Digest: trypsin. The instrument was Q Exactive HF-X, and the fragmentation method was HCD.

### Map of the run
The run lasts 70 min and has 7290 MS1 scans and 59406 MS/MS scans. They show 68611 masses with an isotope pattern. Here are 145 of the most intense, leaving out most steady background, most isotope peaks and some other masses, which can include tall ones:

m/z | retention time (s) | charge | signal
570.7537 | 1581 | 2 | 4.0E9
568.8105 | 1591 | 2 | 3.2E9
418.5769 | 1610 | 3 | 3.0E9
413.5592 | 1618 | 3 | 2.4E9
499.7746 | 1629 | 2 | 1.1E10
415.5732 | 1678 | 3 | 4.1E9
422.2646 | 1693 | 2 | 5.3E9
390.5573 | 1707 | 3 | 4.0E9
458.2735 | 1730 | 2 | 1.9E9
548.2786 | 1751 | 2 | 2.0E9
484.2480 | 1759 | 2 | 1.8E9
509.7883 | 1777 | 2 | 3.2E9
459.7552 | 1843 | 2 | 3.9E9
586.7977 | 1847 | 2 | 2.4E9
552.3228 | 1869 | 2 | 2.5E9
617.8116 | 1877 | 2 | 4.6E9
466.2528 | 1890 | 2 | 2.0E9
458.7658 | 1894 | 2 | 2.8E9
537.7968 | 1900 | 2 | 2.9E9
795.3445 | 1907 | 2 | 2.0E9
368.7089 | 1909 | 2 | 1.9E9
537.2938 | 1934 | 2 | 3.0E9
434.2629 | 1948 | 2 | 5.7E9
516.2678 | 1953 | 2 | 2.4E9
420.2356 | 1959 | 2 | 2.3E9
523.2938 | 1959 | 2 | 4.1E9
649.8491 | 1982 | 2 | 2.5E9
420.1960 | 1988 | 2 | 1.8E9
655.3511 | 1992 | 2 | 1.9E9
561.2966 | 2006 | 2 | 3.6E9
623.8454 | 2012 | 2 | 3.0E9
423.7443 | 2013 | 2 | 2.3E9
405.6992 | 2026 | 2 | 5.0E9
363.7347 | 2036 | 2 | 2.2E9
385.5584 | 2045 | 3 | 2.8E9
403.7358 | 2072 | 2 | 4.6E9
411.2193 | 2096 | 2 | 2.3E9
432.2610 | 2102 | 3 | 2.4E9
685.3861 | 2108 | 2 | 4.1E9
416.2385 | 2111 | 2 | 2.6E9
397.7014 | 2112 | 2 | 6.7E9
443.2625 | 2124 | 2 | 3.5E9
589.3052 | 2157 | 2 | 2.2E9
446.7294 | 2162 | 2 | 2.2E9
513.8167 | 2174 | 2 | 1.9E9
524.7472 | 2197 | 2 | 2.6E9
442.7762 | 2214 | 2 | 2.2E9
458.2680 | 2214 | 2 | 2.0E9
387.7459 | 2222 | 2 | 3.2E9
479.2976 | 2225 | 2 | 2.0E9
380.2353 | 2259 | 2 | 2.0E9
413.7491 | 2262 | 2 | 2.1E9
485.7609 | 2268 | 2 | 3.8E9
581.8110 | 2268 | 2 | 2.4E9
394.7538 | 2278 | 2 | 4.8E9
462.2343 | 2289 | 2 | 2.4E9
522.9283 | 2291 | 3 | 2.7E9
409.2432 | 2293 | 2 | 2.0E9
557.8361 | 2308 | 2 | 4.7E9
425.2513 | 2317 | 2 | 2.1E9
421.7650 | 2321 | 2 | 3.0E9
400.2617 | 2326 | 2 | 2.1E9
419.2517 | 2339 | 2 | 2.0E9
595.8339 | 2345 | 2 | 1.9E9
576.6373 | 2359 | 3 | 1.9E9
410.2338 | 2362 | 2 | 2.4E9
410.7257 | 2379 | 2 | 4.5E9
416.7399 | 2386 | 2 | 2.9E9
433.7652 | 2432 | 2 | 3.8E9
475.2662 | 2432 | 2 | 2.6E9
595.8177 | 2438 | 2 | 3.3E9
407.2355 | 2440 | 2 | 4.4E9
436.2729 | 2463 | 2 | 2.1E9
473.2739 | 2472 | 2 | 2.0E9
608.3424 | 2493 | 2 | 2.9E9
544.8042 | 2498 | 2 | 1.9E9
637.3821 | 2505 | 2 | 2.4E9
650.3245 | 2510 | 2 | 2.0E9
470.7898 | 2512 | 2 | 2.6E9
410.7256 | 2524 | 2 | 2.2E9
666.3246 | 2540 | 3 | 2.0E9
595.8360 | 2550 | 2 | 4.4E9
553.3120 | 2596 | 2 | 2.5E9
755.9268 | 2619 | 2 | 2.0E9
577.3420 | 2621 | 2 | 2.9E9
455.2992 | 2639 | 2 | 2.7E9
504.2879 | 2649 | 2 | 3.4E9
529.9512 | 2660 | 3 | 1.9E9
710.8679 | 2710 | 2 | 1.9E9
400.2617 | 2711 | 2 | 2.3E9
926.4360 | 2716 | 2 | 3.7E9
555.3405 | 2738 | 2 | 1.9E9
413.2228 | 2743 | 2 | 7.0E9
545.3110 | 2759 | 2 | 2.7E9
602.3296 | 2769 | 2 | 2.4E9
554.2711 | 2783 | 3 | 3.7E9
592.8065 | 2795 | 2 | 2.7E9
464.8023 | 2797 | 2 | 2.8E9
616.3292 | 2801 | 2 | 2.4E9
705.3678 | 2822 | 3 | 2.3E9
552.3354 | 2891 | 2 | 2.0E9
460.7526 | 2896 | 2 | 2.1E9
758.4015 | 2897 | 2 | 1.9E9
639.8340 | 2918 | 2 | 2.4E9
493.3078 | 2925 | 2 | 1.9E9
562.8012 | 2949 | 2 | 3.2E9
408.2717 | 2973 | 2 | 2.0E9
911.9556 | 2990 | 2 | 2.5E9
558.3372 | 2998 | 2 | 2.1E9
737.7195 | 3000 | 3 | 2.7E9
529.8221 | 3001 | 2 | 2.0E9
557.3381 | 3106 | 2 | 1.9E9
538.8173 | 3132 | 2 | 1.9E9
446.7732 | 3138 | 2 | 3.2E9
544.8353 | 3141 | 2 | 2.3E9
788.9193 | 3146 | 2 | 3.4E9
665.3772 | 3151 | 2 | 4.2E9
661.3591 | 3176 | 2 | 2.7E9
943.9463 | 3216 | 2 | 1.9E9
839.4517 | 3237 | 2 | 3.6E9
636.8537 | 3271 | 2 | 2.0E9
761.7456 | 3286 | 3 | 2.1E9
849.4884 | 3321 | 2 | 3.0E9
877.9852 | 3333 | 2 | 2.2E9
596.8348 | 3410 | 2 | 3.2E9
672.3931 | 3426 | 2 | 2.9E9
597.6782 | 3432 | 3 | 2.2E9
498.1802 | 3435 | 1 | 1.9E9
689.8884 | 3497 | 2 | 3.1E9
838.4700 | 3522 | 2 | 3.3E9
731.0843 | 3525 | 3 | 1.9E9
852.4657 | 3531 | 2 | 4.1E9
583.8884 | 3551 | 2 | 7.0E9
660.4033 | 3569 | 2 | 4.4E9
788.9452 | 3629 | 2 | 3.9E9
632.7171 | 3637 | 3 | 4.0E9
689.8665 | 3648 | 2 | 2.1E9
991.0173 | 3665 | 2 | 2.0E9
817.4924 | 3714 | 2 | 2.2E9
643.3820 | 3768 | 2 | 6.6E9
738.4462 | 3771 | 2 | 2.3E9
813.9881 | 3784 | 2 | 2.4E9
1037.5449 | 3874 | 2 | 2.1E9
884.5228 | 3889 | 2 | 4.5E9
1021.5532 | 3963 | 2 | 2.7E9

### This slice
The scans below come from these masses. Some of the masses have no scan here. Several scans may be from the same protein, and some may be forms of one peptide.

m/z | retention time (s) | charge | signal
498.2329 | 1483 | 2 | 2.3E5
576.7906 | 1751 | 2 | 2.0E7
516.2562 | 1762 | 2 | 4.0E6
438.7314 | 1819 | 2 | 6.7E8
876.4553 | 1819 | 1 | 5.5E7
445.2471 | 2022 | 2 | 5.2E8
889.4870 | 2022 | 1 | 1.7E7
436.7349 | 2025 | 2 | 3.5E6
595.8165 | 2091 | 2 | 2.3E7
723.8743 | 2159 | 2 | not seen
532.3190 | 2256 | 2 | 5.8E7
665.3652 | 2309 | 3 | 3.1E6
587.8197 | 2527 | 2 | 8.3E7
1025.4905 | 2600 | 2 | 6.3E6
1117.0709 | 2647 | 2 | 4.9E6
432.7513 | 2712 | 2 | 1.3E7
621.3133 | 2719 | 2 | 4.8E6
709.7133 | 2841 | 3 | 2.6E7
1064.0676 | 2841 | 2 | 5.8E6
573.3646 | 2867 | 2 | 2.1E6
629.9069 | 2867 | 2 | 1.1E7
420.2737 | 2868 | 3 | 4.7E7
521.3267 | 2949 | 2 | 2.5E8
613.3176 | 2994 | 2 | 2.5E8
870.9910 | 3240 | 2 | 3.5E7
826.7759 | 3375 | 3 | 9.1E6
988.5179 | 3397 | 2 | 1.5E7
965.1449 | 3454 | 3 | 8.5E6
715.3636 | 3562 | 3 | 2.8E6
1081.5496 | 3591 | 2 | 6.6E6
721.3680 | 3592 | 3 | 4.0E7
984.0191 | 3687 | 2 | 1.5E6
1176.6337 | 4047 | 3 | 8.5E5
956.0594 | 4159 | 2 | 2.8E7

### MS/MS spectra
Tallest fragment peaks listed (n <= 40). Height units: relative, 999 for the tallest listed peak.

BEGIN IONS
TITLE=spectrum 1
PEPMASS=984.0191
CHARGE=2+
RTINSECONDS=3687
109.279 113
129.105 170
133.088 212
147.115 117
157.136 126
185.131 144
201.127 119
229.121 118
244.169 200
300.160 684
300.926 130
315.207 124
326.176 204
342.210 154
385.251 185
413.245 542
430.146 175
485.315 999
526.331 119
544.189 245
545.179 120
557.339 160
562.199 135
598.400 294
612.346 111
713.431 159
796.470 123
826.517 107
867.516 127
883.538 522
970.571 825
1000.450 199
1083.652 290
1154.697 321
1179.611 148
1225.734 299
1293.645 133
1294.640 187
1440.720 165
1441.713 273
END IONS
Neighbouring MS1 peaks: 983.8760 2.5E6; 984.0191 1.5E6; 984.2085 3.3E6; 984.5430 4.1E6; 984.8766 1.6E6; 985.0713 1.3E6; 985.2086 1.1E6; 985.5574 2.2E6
Sequence: AIDLLFDGSN[Deamidated]YTVLEAPK (confidence 0.85)
Source protein: pyridoxal kinase (thiD, A0A1D2L2T2)
Annotation: 147.115 [y1], 244.169 [y2], 315.207 [y3], 557.339 [y5], 1179.611 [y11], 1294.640 [y12], 1441.713 [y13], 185.131 [b2], 300.160 [b3], 413.245 [b4], 526.331 [b5], 129.105 [y1-H2O], 157.136 [a2], 385.251 [a4], 342.210 [int. IDL]

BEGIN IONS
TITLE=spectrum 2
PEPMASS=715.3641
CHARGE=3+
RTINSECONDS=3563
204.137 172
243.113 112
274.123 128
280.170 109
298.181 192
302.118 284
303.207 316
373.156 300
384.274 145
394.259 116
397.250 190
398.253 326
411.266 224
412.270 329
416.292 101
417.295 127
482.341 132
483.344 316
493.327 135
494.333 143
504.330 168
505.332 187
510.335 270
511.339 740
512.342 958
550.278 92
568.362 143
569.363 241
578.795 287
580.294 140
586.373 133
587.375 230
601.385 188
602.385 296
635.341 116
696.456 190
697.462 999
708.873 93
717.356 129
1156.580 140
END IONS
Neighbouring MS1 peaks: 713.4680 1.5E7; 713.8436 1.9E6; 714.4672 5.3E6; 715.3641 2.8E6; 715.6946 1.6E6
Sequence: D[Dehydrated]GFALNQFIGPVWHGAYNR (confidence 0.40)
Source protein: pyridoxal kinase (thiD, A0A1D2L2T2), if the peptide is right
Annotation: 580.294 [y5], 717.356 [y6], 550.278 [y9++], 1156.580 [y10], 578.795 [y10++], 635.341 [y11++], 708.873 [y12++], 302.118 [b3], 373.156 [b4], 274.123 [a3]

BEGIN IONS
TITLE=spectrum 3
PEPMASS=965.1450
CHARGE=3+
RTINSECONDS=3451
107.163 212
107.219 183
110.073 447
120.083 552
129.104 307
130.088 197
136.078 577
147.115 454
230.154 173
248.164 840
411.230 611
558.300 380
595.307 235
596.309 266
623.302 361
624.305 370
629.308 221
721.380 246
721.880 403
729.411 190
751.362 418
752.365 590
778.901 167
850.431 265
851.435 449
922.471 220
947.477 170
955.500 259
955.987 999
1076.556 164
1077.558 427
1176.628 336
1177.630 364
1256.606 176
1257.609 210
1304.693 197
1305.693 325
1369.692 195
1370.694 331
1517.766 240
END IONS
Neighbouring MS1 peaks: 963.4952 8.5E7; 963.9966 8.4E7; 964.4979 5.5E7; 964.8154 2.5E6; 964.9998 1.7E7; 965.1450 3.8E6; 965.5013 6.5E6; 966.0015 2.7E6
Sequence: no reliable match

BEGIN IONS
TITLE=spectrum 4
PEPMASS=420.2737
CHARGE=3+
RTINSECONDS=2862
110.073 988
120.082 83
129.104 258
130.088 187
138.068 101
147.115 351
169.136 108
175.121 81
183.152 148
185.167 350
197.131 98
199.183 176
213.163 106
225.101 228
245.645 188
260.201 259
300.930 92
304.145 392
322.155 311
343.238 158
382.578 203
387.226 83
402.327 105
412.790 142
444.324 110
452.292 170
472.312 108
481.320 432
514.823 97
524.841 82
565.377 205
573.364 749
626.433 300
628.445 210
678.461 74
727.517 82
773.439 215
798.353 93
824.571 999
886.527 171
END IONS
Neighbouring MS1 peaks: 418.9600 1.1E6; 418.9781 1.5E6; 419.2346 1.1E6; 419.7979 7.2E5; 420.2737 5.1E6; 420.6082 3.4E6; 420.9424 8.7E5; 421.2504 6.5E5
Sequence: IPSHPVALAILK (confidence 0.99)
Source protein: Threonylcarbamoyl-AMP synthase (CNY62_06860, A0A1D2LBU3)
Annotation: 147.115 [y1], 260.201 [y2], 444.324 [y4], 628.445 [y6], 727.517 [y7], 824.571 [y8], 412.790 [y8++], 481.320 [y9++], 524.841 [y10++], 573.364 [y11++], 382.578 [y11+++], 886.527 [b9], 129.104 [y1-H2O], 130.088 [y1-NH3], 183.152 [a2], 169.136 [int. PV-CO], 197.131 [int. PV], 225.101 [int. SH], 304.145 [int. PSH-H2O], 322.155 [int. PSH], 452.292 [int. PVALA], 565.377 [int. PVALAI], 110.073 [immonium H]

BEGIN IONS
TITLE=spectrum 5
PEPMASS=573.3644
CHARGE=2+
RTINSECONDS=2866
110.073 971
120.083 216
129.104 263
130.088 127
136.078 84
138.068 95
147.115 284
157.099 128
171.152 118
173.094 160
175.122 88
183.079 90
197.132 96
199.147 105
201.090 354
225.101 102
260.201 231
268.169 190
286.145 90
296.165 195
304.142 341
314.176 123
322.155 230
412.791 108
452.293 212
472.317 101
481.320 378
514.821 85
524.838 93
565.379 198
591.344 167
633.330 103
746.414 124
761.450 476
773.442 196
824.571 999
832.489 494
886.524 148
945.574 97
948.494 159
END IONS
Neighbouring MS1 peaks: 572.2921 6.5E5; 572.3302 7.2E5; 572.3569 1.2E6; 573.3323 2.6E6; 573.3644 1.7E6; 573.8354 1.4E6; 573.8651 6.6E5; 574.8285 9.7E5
Compared with scan 4, this peptide measures about 113.09 Da lighter. The two peak together, so the shorter may have broken off the longer in the ion source. Shared peaks include scan 4's y1, y2, y8, y8++, y9++ and y10++. Moved by the same mass: scan 4's b9 to 773.442 (b8 here).
Sequence: PSHPVALAILK (confidence 0.99)
Source protein: Threonylcarbamoyl-AMP synthase (CNY62_06860, A0A1D2LBU3)
Annotation: 147.115 [y1], 260.201 [y2], 824.571 [y8], 412.791 [y8++], 481.320 [y9++], 524.838 [y10++], 322.155 [b3], 773.442 [b8], 886.524 [b9], 129.104 [y1-H2O], 130.088 [y1-NH3], 304.142 [b3-H2O], 157.099 [a2], 197.132 [int. PV], 225.101 [int. SH], 268.169 [int. PVA], 452.293 [int. PVALA], 565.379 [int. PVALAI], 110.073 [immonium H]

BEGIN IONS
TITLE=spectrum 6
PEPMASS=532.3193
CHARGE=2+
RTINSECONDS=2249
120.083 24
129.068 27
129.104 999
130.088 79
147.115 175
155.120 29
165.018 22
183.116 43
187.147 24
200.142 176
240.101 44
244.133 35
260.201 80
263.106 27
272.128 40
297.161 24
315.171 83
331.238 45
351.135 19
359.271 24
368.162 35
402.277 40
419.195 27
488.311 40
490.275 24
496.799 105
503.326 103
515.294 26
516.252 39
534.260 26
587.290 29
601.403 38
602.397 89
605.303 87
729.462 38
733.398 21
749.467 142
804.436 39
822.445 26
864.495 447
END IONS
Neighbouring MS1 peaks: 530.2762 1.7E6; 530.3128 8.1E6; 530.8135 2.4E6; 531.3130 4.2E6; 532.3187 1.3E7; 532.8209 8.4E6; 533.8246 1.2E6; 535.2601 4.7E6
Sequence: AKDFVTAAIK (confidence 0.99)
Source protein: pyridoxal kinase (thiD, A0A1D2L2T2)
Annotation: 147.115 [y1], 260.201 [y2], 331.238 [y3], 402.277 [y4], 503.326 [y5], 602.397 [y6], 749.467 [y7], 864.495 [y8], 496.799 [y9++], 200.142 [b2], 315.171 [b3], 733.398 [b7], 804.436 [b8], 129.104 [y1-H2O], 130.088 [y1-NH3], 183.116 [b2-NH3], 297.161 [b3-H2O], 244.133 [int. KD], 263.106 [int. DF], 490.275 [int. KDFV], 120.083 [immonium F]

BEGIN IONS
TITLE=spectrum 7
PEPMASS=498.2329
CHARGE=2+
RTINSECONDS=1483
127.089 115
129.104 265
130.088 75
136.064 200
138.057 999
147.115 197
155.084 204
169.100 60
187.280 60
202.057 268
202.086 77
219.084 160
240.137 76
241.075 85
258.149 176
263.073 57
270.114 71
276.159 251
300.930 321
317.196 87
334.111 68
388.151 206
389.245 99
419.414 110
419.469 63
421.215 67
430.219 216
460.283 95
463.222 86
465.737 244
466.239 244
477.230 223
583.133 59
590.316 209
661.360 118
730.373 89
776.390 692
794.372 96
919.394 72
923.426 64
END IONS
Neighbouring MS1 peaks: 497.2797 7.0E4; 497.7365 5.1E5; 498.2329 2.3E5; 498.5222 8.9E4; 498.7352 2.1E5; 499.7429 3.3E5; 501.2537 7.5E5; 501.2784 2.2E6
Sequence: SNGM[Oxidation]IC[Carbamidomethyl]AAR (confidence 0.90)
Source protein: DUF4479 domain-containing protein (CNY62_10185, A0A1D2LFM6)
Annotation: 317.196 [y3], 477.230 [y4], 590.316 [y5], 794.372 [y7], 202.086 [b2], 730.373 [y7-CH4SO]

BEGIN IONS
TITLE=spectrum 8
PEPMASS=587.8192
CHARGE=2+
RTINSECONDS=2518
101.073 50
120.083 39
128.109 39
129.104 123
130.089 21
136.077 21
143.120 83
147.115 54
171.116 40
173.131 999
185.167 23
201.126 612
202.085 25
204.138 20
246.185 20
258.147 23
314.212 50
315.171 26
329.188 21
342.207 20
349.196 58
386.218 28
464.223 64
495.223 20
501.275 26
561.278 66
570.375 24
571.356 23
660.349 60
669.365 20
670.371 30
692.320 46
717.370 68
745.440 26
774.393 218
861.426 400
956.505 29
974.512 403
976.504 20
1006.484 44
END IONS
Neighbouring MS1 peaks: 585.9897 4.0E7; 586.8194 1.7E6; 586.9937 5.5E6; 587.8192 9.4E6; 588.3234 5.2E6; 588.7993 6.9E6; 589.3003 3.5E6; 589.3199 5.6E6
Sequence: TVLSGGPVDAMK (confidence 0.99)
Source protein: pyridoxal kinase (thiD, A0A1D2L2T2)
Annotation: 147.115 [y1], 349.196 [y3], 464.223 [y4], 660.349 [y6], 717.370 [y7], 774.393 [y8], 861.426 [y9], 974.512 [y10], 201.126 [b2], 314.212 [b3], 129.104 [y1-H2O], 130.089 [y1-NH3], 956.505 [y10-H2O], 173.131 [a2], 202.085 [int. SGG], 315.171 [int. LSGG]
Likely interfering peptide: AVSNIMPEGMK/2 at m/z 588.80, with 171.116 [b2], 258.147 [b3], 561.278 [y5], 692.320 [y6], 1006.484 [y9]

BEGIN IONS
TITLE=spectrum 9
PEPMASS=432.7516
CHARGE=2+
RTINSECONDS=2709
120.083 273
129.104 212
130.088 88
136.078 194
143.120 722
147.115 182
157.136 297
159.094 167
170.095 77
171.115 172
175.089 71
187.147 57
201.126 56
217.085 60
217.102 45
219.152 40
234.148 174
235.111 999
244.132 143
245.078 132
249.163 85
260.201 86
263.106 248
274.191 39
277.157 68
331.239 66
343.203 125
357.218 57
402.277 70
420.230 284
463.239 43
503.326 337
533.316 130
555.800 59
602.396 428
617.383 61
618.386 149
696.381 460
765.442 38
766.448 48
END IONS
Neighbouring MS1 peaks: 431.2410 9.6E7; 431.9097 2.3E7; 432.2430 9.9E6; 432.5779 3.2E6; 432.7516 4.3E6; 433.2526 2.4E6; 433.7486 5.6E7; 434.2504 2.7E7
Against scan 6, the neutral mass is about 199.14 Da lighter. Shared peaks include that scan's y1, y2, y3, y4, y5 and y6.
Sequence: DFVTAAIK (confidence 0.99)
Source protein: pyridoxal kinase (thiD, A0A1D2L2T2)
Annotation: 147.115 [y1], 260.201 [y2], 331.239 [y3], 402.277 [y4], 503.326 [y5], 602.396 [y6], 263.106 [b2], 129.104 [y1-H2O], 130.088 [y1-NH3], 235.111 [a2], 244.132 [int. TAA], 343.203 [int. VTAA], 357.218 [int. TAAI], 120.083 [immonium F]

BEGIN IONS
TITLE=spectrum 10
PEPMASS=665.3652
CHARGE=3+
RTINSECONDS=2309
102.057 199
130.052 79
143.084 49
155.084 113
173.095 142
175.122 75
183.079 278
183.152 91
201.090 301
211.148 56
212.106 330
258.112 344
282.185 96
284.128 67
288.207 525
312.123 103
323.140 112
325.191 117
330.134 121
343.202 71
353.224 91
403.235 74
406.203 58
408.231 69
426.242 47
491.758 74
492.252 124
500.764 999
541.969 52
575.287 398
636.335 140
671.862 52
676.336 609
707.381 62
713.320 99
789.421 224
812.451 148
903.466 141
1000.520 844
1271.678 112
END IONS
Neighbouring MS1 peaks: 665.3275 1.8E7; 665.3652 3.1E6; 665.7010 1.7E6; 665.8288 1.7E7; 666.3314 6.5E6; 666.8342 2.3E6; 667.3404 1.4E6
Sequence: AADLPIAAPSANTSGKPSPTK (confidence 0.90)
Source protein: Threonylcarbamoyl-AMP synthase (CNY62_06860, A0A1D2LBU3)
Annotation: 1271.678 [y13], 671.862 [y14++], 707.381 [y15++], 812.451 [y17++], 143.084 [b2], 258.112 [b3]
Likely interfering peptide: EAEPNLTGDDIR/2 at m/z 665.33, with 175.122 [y1], 201.090 [b2], 288.207 [y2], 330.134 [b3], 403.235 [y3], 575.287 [y5], 676.336 [y6], 789.421 [y7], 903.466 [y8], 1000.520 [y9]

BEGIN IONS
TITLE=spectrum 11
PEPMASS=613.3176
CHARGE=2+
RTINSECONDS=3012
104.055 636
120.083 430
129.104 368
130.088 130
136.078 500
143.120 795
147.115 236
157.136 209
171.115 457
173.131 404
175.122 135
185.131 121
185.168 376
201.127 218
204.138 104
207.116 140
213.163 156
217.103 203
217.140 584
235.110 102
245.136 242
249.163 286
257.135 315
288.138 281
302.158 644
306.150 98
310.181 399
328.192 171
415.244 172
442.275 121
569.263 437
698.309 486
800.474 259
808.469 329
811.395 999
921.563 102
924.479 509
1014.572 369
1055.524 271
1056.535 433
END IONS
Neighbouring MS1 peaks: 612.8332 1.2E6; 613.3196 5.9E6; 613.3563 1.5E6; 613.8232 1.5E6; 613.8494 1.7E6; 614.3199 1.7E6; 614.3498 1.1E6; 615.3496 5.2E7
Sequence: GIMILEGSDYK (confidence 0.99)
Source protein: DUF4479 domain-containing protein (CNY62_10185, A0A1D2LFM6)
Annotation: 147.115 [y1], 310.181 [y2], 569.263 [y5], 698.309 [y6], 811.395 [y7], 924.479 [y8], 1055.524 [y9], 171.115 [b2], 302.158 [b3], 415.244 [b4], 129.104 [y1-H2O], 130.088 [y1-NH3], 143.120 [a2], 217.140 [int. IM-CO], 245.136 [int. IM], 104.055 [immonium M], 136.078 [immonium Y]

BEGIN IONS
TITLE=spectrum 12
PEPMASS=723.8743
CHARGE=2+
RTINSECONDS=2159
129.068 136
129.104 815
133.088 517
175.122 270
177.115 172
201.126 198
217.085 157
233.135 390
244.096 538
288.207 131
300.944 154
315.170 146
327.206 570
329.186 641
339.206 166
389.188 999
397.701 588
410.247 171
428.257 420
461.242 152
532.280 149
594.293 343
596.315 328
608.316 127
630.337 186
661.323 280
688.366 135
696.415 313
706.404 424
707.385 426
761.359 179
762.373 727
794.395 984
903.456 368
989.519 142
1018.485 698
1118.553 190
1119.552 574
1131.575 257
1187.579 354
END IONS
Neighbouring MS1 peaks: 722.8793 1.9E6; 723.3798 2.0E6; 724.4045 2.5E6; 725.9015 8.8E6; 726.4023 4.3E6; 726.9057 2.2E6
Sequence: AEKAGDITEDELR (confidence 0.75)
Source protein: Ribosome-recycling factor (frr, A0A1D2L3J1), if the peptide is right
Annotation: 175.122 [y1], 288.207 [y2], 532.280 [y4], 661.323 [y5], 762.373 [y6], 1118.553 [y10], 329.186 [b3]

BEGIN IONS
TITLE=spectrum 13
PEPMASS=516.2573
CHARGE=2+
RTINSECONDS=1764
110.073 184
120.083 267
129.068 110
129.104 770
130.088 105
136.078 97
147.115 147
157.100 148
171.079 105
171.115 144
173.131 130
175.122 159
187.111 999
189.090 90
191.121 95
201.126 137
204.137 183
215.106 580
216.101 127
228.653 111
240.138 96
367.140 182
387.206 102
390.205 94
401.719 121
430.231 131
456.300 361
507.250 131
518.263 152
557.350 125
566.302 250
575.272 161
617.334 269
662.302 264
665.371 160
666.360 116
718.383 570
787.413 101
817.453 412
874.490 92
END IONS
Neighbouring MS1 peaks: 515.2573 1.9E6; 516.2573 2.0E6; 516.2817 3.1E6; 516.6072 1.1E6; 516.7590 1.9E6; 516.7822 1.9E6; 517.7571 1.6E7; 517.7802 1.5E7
Sequence: LGAQSGMPDR (confidence 0.90)
Source protein: Ribokinase (rbsK, A0A1D2K6W5)
Annotation: 175.122 [y1], 575.272 [y5], 662.302 [y6], 171.115 [b2], 507.250 [precursor-H2O++]

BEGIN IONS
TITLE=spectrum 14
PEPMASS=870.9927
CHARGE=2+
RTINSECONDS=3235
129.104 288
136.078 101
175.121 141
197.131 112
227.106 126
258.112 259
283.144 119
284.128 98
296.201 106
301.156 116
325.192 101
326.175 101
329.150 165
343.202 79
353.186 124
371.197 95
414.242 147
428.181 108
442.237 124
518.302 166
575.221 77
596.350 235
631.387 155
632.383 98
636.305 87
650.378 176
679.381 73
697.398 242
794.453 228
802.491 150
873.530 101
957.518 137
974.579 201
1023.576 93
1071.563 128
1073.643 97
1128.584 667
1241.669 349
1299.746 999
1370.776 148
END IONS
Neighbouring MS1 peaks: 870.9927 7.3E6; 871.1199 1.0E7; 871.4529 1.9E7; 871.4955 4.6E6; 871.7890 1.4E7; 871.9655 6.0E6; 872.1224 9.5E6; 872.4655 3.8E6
Sequence: EGALAPEVTAGLSTVAVR (confidence 0.99)
Source protein: Threonylcarbamoyl-AMP synthase (CNY62_06860, A0A1D2LBU3)
Annotation: 175.121 [y1], 632.383 [y6], 802.491 [y8], 873.530 [y9], 974.579 [y10], 1073.643 [y11], 1299.746 [y13], 650.378 [y13++], 1370.776 [y14], 258.112 [b3], 371.197 [b4], 442.237 [b5], 353.186 [b4-H2O], 343.202 [a4], 414.242 [a5], 227.106 [int. PE], 326.175 [int. PEV]
Likely interfering peptide: DGKPVVTPSQDM[Oxidation]VLGNYYLTLER/3 at m/z 871.12, with 301.156 [b3], 518.302 [y4], 596.350 [b6], 631.387 [y5], 697.398 [b7], 794.453 [b8], 957.518 [y7], 1071.563 [y8], 1128.584 [y9], 1241.669 [y10]

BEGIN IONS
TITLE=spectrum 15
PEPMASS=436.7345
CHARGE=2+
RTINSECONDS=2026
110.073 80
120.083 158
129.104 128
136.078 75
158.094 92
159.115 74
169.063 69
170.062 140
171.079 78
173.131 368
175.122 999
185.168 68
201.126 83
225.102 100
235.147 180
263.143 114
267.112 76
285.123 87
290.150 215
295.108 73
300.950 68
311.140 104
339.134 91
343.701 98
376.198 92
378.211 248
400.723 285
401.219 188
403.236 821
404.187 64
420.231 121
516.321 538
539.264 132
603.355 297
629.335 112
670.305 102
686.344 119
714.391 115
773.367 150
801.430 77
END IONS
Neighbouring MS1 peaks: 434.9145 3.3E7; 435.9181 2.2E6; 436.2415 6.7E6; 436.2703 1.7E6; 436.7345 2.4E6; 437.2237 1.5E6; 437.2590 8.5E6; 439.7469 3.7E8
Sequence: AN[Ammonia-loss]TSILDR (confidence 0.75)
Source protein: Ribosome-recycling factor (frr, A0A1D2L3J1), if the peptide is right
Annotation: 175.122 [y1], 290.150 [y2], 403.236 [y3], 516.321 [y4], 603.355 [y5], 401.219 [y7++], 169.063 [b2], 158.094 [y1-NH3], 343.701 [y6-H2O++], 339.134 [b4-H2O], 173.131 [int. SI-CO], 201.126 [int. SI]

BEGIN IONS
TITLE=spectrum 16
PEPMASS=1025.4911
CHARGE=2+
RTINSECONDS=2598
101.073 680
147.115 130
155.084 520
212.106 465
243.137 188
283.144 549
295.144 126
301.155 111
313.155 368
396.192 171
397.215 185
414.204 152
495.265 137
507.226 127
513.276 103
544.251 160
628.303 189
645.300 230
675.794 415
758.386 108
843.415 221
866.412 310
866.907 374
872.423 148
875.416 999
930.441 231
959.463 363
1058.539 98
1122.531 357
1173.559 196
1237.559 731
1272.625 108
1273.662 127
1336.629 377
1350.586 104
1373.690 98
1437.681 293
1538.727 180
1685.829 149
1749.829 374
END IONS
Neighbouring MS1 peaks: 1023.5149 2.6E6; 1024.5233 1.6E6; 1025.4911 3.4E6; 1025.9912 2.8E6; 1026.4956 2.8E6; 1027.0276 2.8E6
Sequence: ATQPNTTVDYSNLTM[Oxidation]SYK (confidence 0.99)
Source protein: Lipoprotein (BTBSAS_130060, A0A2X0S6Q6)
Annotation: 147.115 [y1], 397.215 [y3], 544.251 [y4], 645.300 [y5], 758.386 [y6], 872.423 [y7], 959.463 [y8], 1122.531 [y9], 1237.559 [y10], 1336.629 [y11], 1437.681 [y12], 1538.727 [y13], 1749.829 [y15], 875.416 [y15++], 301.155 [b3], 1173.559 [y10-CH4SO], 1272.625 [y11-CH4SO], 1685.829 [y15-CH4SO], 843.415 [y15-CH4SO++], 866.412 [y15-H2O++], 866.907 [y15-NH3++], 930.441 [y16-H2O++], 155.084 [b2-H2O], 283.144 [b3-H2O], 212.106 [int. PN], 295.144 [int. PNT-H2O], 313.155 [int. PNT], 414.204 [int. PNTT], 513.276 [int. PNTTV], 628.303 [int. PNTTVD], 101.073 [immonium Q]

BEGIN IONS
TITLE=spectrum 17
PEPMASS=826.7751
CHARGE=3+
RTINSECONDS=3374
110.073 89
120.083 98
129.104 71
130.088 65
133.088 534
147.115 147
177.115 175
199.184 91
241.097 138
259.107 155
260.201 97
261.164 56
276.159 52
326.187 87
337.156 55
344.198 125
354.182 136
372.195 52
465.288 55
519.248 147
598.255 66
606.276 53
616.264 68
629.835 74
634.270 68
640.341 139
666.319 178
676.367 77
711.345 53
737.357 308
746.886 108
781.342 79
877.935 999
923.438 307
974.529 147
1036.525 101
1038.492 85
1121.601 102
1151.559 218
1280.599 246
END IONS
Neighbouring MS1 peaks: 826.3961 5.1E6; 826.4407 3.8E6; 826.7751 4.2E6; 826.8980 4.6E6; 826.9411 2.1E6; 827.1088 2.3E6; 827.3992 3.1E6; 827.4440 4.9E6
Sequence: unassigned

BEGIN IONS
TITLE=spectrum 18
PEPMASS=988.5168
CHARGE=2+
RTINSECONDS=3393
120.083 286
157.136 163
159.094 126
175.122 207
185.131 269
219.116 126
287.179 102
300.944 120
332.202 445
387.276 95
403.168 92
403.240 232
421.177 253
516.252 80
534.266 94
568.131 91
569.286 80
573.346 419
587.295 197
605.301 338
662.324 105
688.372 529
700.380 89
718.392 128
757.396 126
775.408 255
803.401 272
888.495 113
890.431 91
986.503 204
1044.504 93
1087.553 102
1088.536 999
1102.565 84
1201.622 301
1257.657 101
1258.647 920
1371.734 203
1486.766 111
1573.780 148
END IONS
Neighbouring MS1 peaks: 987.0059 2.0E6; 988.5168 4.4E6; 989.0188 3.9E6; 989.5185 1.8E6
Sequence: AIFASDLGLTPSN[Deamidated]DGEVIR (confidence 0.98)
Source protein: Ribosome-recycling factor (frr, A0A1D2L3J1)
Annotation: 175.122 [y1], 387.276 [y3], 573.346 [y5], 688.372 [y6], 803.401 [y7], 890.431 [y8], 1088.536 [y10], 1201.622 [y11], 1258.647 [y12], 1371.734 [y13], 1486.766 [y14], 1573.780 [y15], 185.131 [b2], 332.202 [b3], 403.240 [b4], 605.301 [b6], 718.392 [b7], 775.408 [b8], 888.495 [b9], 587.295 [b6-H2O], 700.380 [b7-H2O], 757.396 [b8-H2O], 157.136 [a2], 219.116 [int. FA], 421.177 [int. FASD], 120.083 [immonium F]

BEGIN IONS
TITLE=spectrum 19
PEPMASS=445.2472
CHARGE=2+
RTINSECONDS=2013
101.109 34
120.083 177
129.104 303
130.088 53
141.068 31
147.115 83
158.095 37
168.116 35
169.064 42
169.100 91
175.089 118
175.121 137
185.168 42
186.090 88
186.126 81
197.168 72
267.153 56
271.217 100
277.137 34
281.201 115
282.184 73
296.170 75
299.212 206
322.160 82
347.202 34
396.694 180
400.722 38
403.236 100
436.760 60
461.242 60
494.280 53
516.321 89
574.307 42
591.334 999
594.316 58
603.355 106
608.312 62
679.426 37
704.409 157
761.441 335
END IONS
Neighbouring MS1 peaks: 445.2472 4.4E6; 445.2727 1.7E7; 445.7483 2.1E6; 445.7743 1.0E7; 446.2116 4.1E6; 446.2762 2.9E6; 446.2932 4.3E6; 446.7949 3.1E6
Sequence: ANTSILDR (confidence 0.90)
Source protein: Ribosome-recycling factor (frr, A0A1D2L3J1)
Annotation: 175.121 [y1], 403.236 [y3], 516.321 [y4], 603.355 [y5], 704.409 [y6], 186.090 [b2], 400.722 [y7-H2O++], 169.064 [b2-NH3], 158.095 [a2]

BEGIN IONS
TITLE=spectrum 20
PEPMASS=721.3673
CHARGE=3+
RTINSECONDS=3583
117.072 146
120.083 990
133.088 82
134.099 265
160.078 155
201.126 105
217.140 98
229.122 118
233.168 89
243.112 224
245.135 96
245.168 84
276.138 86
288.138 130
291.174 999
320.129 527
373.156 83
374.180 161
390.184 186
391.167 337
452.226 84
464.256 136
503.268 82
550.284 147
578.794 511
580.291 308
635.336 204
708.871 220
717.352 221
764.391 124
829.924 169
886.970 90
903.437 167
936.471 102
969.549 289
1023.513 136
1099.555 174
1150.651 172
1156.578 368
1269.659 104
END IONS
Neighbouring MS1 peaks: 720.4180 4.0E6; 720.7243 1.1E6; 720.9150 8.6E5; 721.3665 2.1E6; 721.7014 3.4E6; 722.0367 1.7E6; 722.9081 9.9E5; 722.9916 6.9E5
Sequence: DGFALNQFIGPVWHGAYNR (confidence 0.99)
Source protein: pyridoxal kinase (thiD, A0A1D2L2T2)
Annotation: 580.291 [y5], 717.352 [y6], 903.437 [y7], 1099.555 [y9], 550.284 [y9++], 1156.578 [y10], 578.794 [y10++], 1269.659 [y11], 635.336 [y11++], 708.871 [y12++], 829.924 [y14++], 320.129 [b3], 391.167 [b4], 764.391 [y13-NH3++], 373.156 [b4-H2O], 243.112 [int. NQ], 276.138 [int. QF], 390.184 [int. NQF], 503.268 [int. LNQF], 120.083 [immonium F]

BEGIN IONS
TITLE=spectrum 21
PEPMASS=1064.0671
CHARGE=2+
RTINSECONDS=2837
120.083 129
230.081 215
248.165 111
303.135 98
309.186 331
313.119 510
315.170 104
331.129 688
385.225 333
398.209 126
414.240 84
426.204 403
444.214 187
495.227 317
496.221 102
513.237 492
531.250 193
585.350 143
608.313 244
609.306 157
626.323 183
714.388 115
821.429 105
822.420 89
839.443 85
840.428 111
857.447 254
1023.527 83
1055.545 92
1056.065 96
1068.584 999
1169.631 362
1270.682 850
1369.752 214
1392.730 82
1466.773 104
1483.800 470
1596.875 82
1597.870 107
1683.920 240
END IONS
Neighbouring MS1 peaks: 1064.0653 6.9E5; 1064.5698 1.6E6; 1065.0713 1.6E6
Sequence: DNTISINVTTPSGIETVHTK (confidence 0.99)
Source protein: Lipoprotein (BTBSAS_130060, A0A2X0S6Q6)
Annotation: 248.165 [y2], 385.225 [y3], 585.350 [y5], 714.388 [y6], 1068.584 [y10], 1169.631 [y11], 1270.682 [y12], 1369.752 [y13], 1483.800 [y14], 1596.875 [y15], 1683.920 [y16], 230.081 [b2], 331.129 [b3], 444.214 [b4], 531.250 [b5], 857.447 [b8], 1466.773 [y14-NH3], 313.119 [b3-H2O], 426.204 [b4-H2O], 513.237 [b5-H2O], 626.323 [b6-H2O], 839.443 [b8-H2O], 840.428 [b8-NH3], 303.135 [a3], 1055.545 [precursor-NH3++], 315.170 [int. SIN], 414.240 [int. SINV], 1597.870 [y15 isotope]

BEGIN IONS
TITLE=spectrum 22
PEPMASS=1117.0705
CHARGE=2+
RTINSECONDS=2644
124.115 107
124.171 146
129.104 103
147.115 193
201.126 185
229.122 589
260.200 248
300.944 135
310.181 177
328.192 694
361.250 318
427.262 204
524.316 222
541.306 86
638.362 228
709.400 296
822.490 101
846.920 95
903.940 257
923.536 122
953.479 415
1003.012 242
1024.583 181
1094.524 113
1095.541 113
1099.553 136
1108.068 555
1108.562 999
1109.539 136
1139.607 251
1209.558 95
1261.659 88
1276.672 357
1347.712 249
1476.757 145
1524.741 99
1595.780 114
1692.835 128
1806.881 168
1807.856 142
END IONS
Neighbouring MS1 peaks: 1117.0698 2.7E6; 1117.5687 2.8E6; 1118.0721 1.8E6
Sequence: EVVVNSEEAHDTTLANYTIK (confidence 0.99)
Source protein: Lipoprotein (BTBSAS_130060, A0A2X0S6Q6)
Annotation: 147.115 [y1], 260.200 [y2], 361.250 [y3], 524.316 [y4], 638.362 [y5], 709.400 [y6], 822.490 [y7], 923.536 [y8], 1024.583 [y9], 1139.607 [y10], 1276.672 [y11], 1347.712 [y12], 1476.757 [y13], 1692.835 [y15], 846.920 [y15++], 1806.881 [y16], 903.940 [y16++], 953.479 [y17++], 1003.012 [y18++], 229.122 [b2], 328.192 [b3], 427.262 [b4], 541.306 [b5], 1094.524 [b10], 1209.558 [b11], 1524.741 [b14], 1595.780 [b15], 129.104 [y1-H2O], 310.181 [b3-H2O], 201.126 [a2], 1108.068 [precursor-H2O++], 1108.562 [precursor-NH3++]

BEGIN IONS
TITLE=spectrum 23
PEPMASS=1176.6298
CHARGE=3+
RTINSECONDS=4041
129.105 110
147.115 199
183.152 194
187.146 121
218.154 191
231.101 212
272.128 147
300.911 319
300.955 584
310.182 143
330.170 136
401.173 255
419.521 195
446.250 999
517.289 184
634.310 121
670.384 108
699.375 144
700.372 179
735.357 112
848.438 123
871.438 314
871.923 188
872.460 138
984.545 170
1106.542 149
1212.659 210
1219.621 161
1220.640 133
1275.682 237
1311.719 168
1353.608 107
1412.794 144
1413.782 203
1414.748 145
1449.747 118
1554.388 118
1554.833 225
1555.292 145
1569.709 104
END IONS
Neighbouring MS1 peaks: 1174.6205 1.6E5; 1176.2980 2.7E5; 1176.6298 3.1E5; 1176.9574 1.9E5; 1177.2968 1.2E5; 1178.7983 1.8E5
Sequence: STTEPIASTTDKPVSELN[Deamidated]NQTVDILTAFLEYK at M+1 (confidence 0.40) or STTEPIASTTDKPVSELNN[Deamidated]QTVDILTAFLEYK at M+1 (confidence 0.30) or STTEPIASTTDKPVSELNNQTVDILTAFLEYK at M+2 (confidence 0.10) or STTEPIASTTDKPVSELNNQ[Deamidated]TVDILTAFLEYK at M+1 (confidence 0.05)
Source protein: Lipoprotein (BTBSAS_130060, A0A2X0S6Q6)
Annotation (best match): 147.115 [y1], 310.182 [y2], 699.375 [y5], 984.545 [y8], 1212.659 [y10], 1311.719 [y11], 1412.794 [y12], 1449.747 [y26++], 1554.833 [y28++], 129.105 [y1-H2O], 272.128 [b3-H2O], 401.173 [b4-H2O], 330.170 [int. SEL], 700.372 [y5 isotope]

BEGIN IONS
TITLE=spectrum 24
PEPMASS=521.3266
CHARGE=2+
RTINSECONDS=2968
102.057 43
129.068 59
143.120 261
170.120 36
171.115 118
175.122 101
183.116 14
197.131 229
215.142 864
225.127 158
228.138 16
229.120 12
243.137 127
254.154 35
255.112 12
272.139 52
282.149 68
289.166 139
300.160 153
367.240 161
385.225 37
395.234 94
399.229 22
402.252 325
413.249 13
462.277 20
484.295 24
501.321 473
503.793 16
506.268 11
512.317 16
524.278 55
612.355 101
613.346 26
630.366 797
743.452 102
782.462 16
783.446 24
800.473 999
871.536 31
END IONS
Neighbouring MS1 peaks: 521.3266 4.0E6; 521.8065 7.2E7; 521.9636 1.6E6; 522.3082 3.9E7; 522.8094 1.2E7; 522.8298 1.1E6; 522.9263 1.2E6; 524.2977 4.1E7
Sequence: GIGDVLIVQK (confidence 0.60)
Source protein: DUF4479 domain-containing protein (CNY62_10185, A0A1D2LFM6), if the peptide is right
Annotation: 871.536 [y8], 171.115 [b2], 228.138 [b3], 484.295 [y9-NH3++], 143.120 [a2], 512.317 [precursor-H2O++]

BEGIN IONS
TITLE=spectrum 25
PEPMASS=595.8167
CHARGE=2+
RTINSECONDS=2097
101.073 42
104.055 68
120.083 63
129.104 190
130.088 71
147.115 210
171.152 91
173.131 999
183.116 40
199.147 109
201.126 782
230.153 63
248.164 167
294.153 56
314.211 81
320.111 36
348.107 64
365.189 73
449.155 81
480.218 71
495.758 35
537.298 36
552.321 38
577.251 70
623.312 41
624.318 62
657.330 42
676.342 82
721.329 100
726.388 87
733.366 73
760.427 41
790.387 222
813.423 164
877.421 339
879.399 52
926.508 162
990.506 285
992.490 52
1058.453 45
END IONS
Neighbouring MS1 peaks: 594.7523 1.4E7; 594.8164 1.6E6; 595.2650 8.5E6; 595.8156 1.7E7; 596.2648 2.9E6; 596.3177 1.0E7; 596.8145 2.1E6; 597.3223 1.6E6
Against scan 8, this peptide measures about 15.99 Da heavier. Recurring here: scan 8's b2, b3 and y1. Shifted by that mass: scan 8's y3 to 365.189, y4 to 480.218, y6 to 676.342, y7 to 733.366, y8 to 790.387.
Sequence: TVLSGGPVDAM[Oxidation]K (confidence 0.99)
Source protein: pyridoxal kinase (thiD, A0A1D2L2T2)
Annotation: 147.115 [y1], 294.153 [y2], 365.189 [y3], 480.218 [y4], 676.342 [y6], 733.366 [y7], 790.387 [y8], 877.421 [y9], 990.506 [y10], 495.758 [y10++], 201.126 [b2], 314.211 [b3], 129.104 [y1-H2O], 130.088 [y1-NH3], 230.153 [y2-CH4SO], 726.388 [y8-CH4SO], 813.423 [y9-CH4SO], 926.508 [y10-CH4SO], 183.116 [b2-H2O], 173.131 [a2], 104.055 [immonium M]

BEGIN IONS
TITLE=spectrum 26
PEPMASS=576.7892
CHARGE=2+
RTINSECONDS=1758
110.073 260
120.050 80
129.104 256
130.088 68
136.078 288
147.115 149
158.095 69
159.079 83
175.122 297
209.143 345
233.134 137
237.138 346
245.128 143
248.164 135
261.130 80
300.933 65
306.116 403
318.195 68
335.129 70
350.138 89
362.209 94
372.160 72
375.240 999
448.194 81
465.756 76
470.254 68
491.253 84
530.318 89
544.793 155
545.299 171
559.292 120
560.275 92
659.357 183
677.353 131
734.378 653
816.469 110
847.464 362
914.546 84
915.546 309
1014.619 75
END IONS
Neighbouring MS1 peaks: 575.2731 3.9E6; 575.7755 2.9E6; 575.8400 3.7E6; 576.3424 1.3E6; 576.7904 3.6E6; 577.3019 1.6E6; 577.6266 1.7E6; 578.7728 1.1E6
Sequence: TGM[Oxidation]LGSVENTK (confidence 0.99)
Source protein: pyridoxal kinase (thiD, A0A1D2L2T2)
Annotation: 147.115 [y1], 248.164 [y2], 362.209 [y3], 491.253 [y4], 677.353 [y6], 734.378 [y7], 847.464 [y8], 159.079 [b2], 306.116 [b3], 129.104 [y1-H2O], 130.088 [y1-NH3], 544.793 [precursor-CH4SO++], 545.299 [precursor-CH4SO++ isotope]

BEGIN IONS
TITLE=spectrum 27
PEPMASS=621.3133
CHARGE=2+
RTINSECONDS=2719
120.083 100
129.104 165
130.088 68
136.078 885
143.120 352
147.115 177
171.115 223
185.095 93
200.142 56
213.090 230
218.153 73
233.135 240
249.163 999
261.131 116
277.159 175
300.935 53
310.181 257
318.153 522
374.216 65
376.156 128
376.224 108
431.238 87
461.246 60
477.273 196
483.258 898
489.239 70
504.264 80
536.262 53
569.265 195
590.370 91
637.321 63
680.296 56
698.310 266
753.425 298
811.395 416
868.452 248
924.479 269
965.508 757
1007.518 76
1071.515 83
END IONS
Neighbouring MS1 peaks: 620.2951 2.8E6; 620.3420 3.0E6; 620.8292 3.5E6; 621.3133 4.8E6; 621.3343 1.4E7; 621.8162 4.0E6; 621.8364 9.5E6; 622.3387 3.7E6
Compared with scan 11, this peptide measures about 15.99 Da heavier. Shared peaks include scan 11's b2, y1, y2, y5, y6, y7 and y8. Shifted by that mass: that scan's b3 to 318.153, b4 to 431.238, y9 to 1071.515.
Sequence: GIM[Oxidation]ILEGSDYK (confidence 0.90)
Source protein: DUF4479 domain-containing protein (CNY62_10185, A0A1D2LFM6)
Annotation: 147.115 [y1], 310.181 [y2], 569.265 [y5], 698.310 [y6], 811.395 [y7], 924.479 [y8], 1071.515 [y9], 536.262 [y9++], 171.115 [b2], 318.153 [b3], 431.238 [b4], 129.104 [y1-H2O], 130.088 [y1-NH3], 680.296 [y6-H2O], 1007.518 [y9-CH4SO], 504.264 [y9-CH4SO++], 753.425 [b8-CH4SO], 868.452 [b9-CH4SO], 143.120 [a2], 233.135 [int. IM[Oxidation]-CO], 261.131 [int. IM[Oxidation]], 374.216 [int. IM[Oxidation]I], 136.078 [immonium Y]

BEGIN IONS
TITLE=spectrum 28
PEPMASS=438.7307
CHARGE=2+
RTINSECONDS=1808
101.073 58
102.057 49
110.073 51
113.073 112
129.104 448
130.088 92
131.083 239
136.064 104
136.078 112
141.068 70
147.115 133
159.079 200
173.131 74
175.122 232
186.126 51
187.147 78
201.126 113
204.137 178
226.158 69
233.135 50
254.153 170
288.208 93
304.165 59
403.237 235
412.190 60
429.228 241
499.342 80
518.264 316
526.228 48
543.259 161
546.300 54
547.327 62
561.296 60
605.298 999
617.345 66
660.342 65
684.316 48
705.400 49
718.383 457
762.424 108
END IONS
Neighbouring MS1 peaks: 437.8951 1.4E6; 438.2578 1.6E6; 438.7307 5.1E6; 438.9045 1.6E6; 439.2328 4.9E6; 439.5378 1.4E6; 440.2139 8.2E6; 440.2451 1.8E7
Sequence: GTLSDVER (confidence 0.99)
Source protein: Ribosome-recycling factor (frr, A0A1D2L3J1)
Annotation: 175.122 [y1], 304.165 [y2], 403.237 [y3], 518.264 [y4], 605.298 [y5], 718.383 [y6], 159.079 [b2], 141.068 [b2-H2O], 254.153 [b3-H2O], 131.083 [a2], 173.131 [int. LS-CO], 201.126 [int. LS], 102.057 [immonium E]

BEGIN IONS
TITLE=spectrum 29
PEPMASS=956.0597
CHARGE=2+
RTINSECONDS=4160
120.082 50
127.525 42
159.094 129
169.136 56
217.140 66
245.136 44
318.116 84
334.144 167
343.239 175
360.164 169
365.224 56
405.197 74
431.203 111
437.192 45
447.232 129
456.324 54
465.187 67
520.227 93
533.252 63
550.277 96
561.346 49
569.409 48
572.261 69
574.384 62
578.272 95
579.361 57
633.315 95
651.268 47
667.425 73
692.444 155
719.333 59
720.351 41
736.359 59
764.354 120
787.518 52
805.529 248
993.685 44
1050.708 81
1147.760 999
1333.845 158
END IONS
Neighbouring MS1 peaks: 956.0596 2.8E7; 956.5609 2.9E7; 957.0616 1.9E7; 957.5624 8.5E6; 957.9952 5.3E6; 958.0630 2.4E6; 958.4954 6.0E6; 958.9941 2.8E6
Sequence: LMDAFWPGPLTILLPVK (confidence 0.99)
Source protein: Threonylcarbamoyl-AMP synthase (CNY62_06860, A0A1D2LBU3)
Annotation: 343.239 [y3], 456.324 [y4], 569.409 [y5], 993.685 [y9], 1050.708 [y10], 1147.760 [y11], 574.384 [y11++], 1333.845 [y12], 667.425 [y12++], 245.136 [b2], 360.164 [b3], 431.203 [b4], 578.272 [b5], 764.354 [b6], 217.140 [a2], 550.277 [a5], 736.359 [a6], 318.116 [int. MDA], 334.144 [int. DAF], 365.224 [int. PGPL], 405.197 [int. AFW], 465.187 [int. MDAF], 520.227 [int. DAFW], 579.361 [int. PGPLTI], 120.082 [immonium F], 159.094 [immonium W]

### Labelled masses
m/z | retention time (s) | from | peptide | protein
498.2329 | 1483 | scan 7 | SNGM[Oxidation]IC[Carbamidomethyl]AAR | DUF4479 domain-containing protein (A0A1D2LFM6)
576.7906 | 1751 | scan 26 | TGM[Oxidation]LGSVENTK | thiD
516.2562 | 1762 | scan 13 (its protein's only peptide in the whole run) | LGAQSGMPDR | rbsK (rests on one peptide)
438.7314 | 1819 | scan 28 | GTLSDVER | frr
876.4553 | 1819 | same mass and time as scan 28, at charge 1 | GTLSDVER | frr
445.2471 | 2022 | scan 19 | ANTSILDR | frr
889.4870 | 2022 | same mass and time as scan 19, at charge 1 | ANTSILDR | frr
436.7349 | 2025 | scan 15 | AN[Ammonia-loss]TSILDR (uncertain) | frr, if the peptide is right
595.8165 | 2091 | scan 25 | TVLSGGPVDAM[Oxidation]K | thiD
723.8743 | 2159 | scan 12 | AEKAGDITEDELR (uncertain) | frr, if the peptide is right
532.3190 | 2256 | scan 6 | AKDFVTAAIK | thiD
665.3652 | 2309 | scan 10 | AADLPIAAPSANTSGKPSPTK | Threonylcarbamoyl-AMP synthase (A0A1D2LBU3)
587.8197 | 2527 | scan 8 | TVLSGGPVDAMK | thiD
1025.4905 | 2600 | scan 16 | ATQPNTTVDYSNLTM[Oxidation]SYK | Lipoprotein (A0A2X0S6Q6)
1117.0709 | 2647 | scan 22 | EVVVNSEEAHDTTLANYTIK | Lipoprotein (A0A2X0S6Q6)
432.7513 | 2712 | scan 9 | DFVTAAIK | thiD
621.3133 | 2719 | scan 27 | GIM[Oxidation]ILEGSDYK | DUF4479 domain-containing protein (A0A1D2LFM6)
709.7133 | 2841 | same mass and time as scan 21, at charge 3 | DNTISINVTTPSGIETVHTK | Lipoprotein (A0A2X0S6Q6)
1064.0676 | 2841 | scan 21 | DNTISINVTTPSGIETVHTK | Lipoprotein (A0A2X0S6Q6)
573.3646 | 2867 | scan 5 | PSHPVALAILK | Threonylcarbamoyl-AMP synthase (A0A1D2LBU3)
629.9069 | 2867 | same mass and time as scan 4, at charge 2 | IPSHPVALAILK | Threonylcarbamoyl-AMP synthase (A0A1D2LBU3)
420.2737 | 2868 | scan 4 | IPSHPVALAILK | Threonylcarbamoyl-AMP synthase (A0A1D2LBU3)
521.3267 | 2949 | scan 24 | GIGDVLIVQK (uncertain) | DUF4479 domain-containing protein (A0A1D2LFM6), if the peptide is right
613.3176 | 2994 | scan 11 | GIMILEGSDYK | DUF4479 domain-containing protein (A0A1D2LFM6)
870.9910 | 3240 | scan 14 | EGALAPEVTAGLSTVAVR | Threonylcarbamoyl-AMP synthase (A0A1D2LBU3)
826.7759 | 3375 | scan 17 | unassigned | -
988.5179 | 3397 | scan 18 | AIFASDLGLTPSN[Deamidated]DGEVIR | frr
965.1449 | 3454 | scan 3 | unassigned | -
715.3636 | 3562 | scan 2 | D[Dehydrated]GFALNQFIGPVWHGAYNR (only a guess) | thiD, if the peptide is right
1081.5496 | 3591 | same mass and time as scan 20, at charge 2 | DGFALNQFIGPVWHGAYNR | thiD
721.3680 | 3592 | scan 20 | DGFALNQFIGPVWHGAYNR | thiD
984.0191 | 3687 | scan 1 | AIDLLFDGSN[Deamidated]YTVLEAPK | thiD
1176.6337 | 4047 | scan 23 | STTEPIASTTDKPVSELN[Deamidated]NQTVDILTAFLEYK at M+1 (uncertain) | Lipoprotein (A0A2X0S6Q6)
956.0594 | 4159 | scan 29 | LMDAFWPGPLTILLPVK | Threonylcarbamoyl-AMP synthase (A0A1D2LBU3)

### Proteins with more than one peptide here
- Scans 1, 6, 8, 9, 20, 25 and 26: 6 peptides of pyridoxal kinase (thiD, A0A1D2L2T2). These scans cover residues 68-90, 188-205 and 239-267 of its 270 residues. Scan 2 may belong here too.
- Scans 4, 5, 10, 14 and 29: 5 peptides of Threonylcarbamoyl-AMP synthase (CNY62_06860, A0A1D2LBU3). These scans cover residues 91-158 of its 349 residues.
- Scans 7, 11 and 27: 2 peptides of DUF4479 domain-containing protein (CNY62_10185, A0A1D2LFM6). These scans cover residues 167-175 and 187-197 of its 206 residues. Scan 24 may belong here too.
- Scans 16, 21, 22 and 23: 4 peptides of Lipoprotein (BTBSAS_130060, A0A2X0S6Q6). These scans cover residues 105-154 and 173-212 of its 215 residues.
- Scans 18, 19 and 28: 3 peptides of Ribosome-recycling factor (frr, A0A1D2L3J1). These scans cover residues 32-39 and 73-99 of its 185 residues. Scans 12 and 15 may belong here too.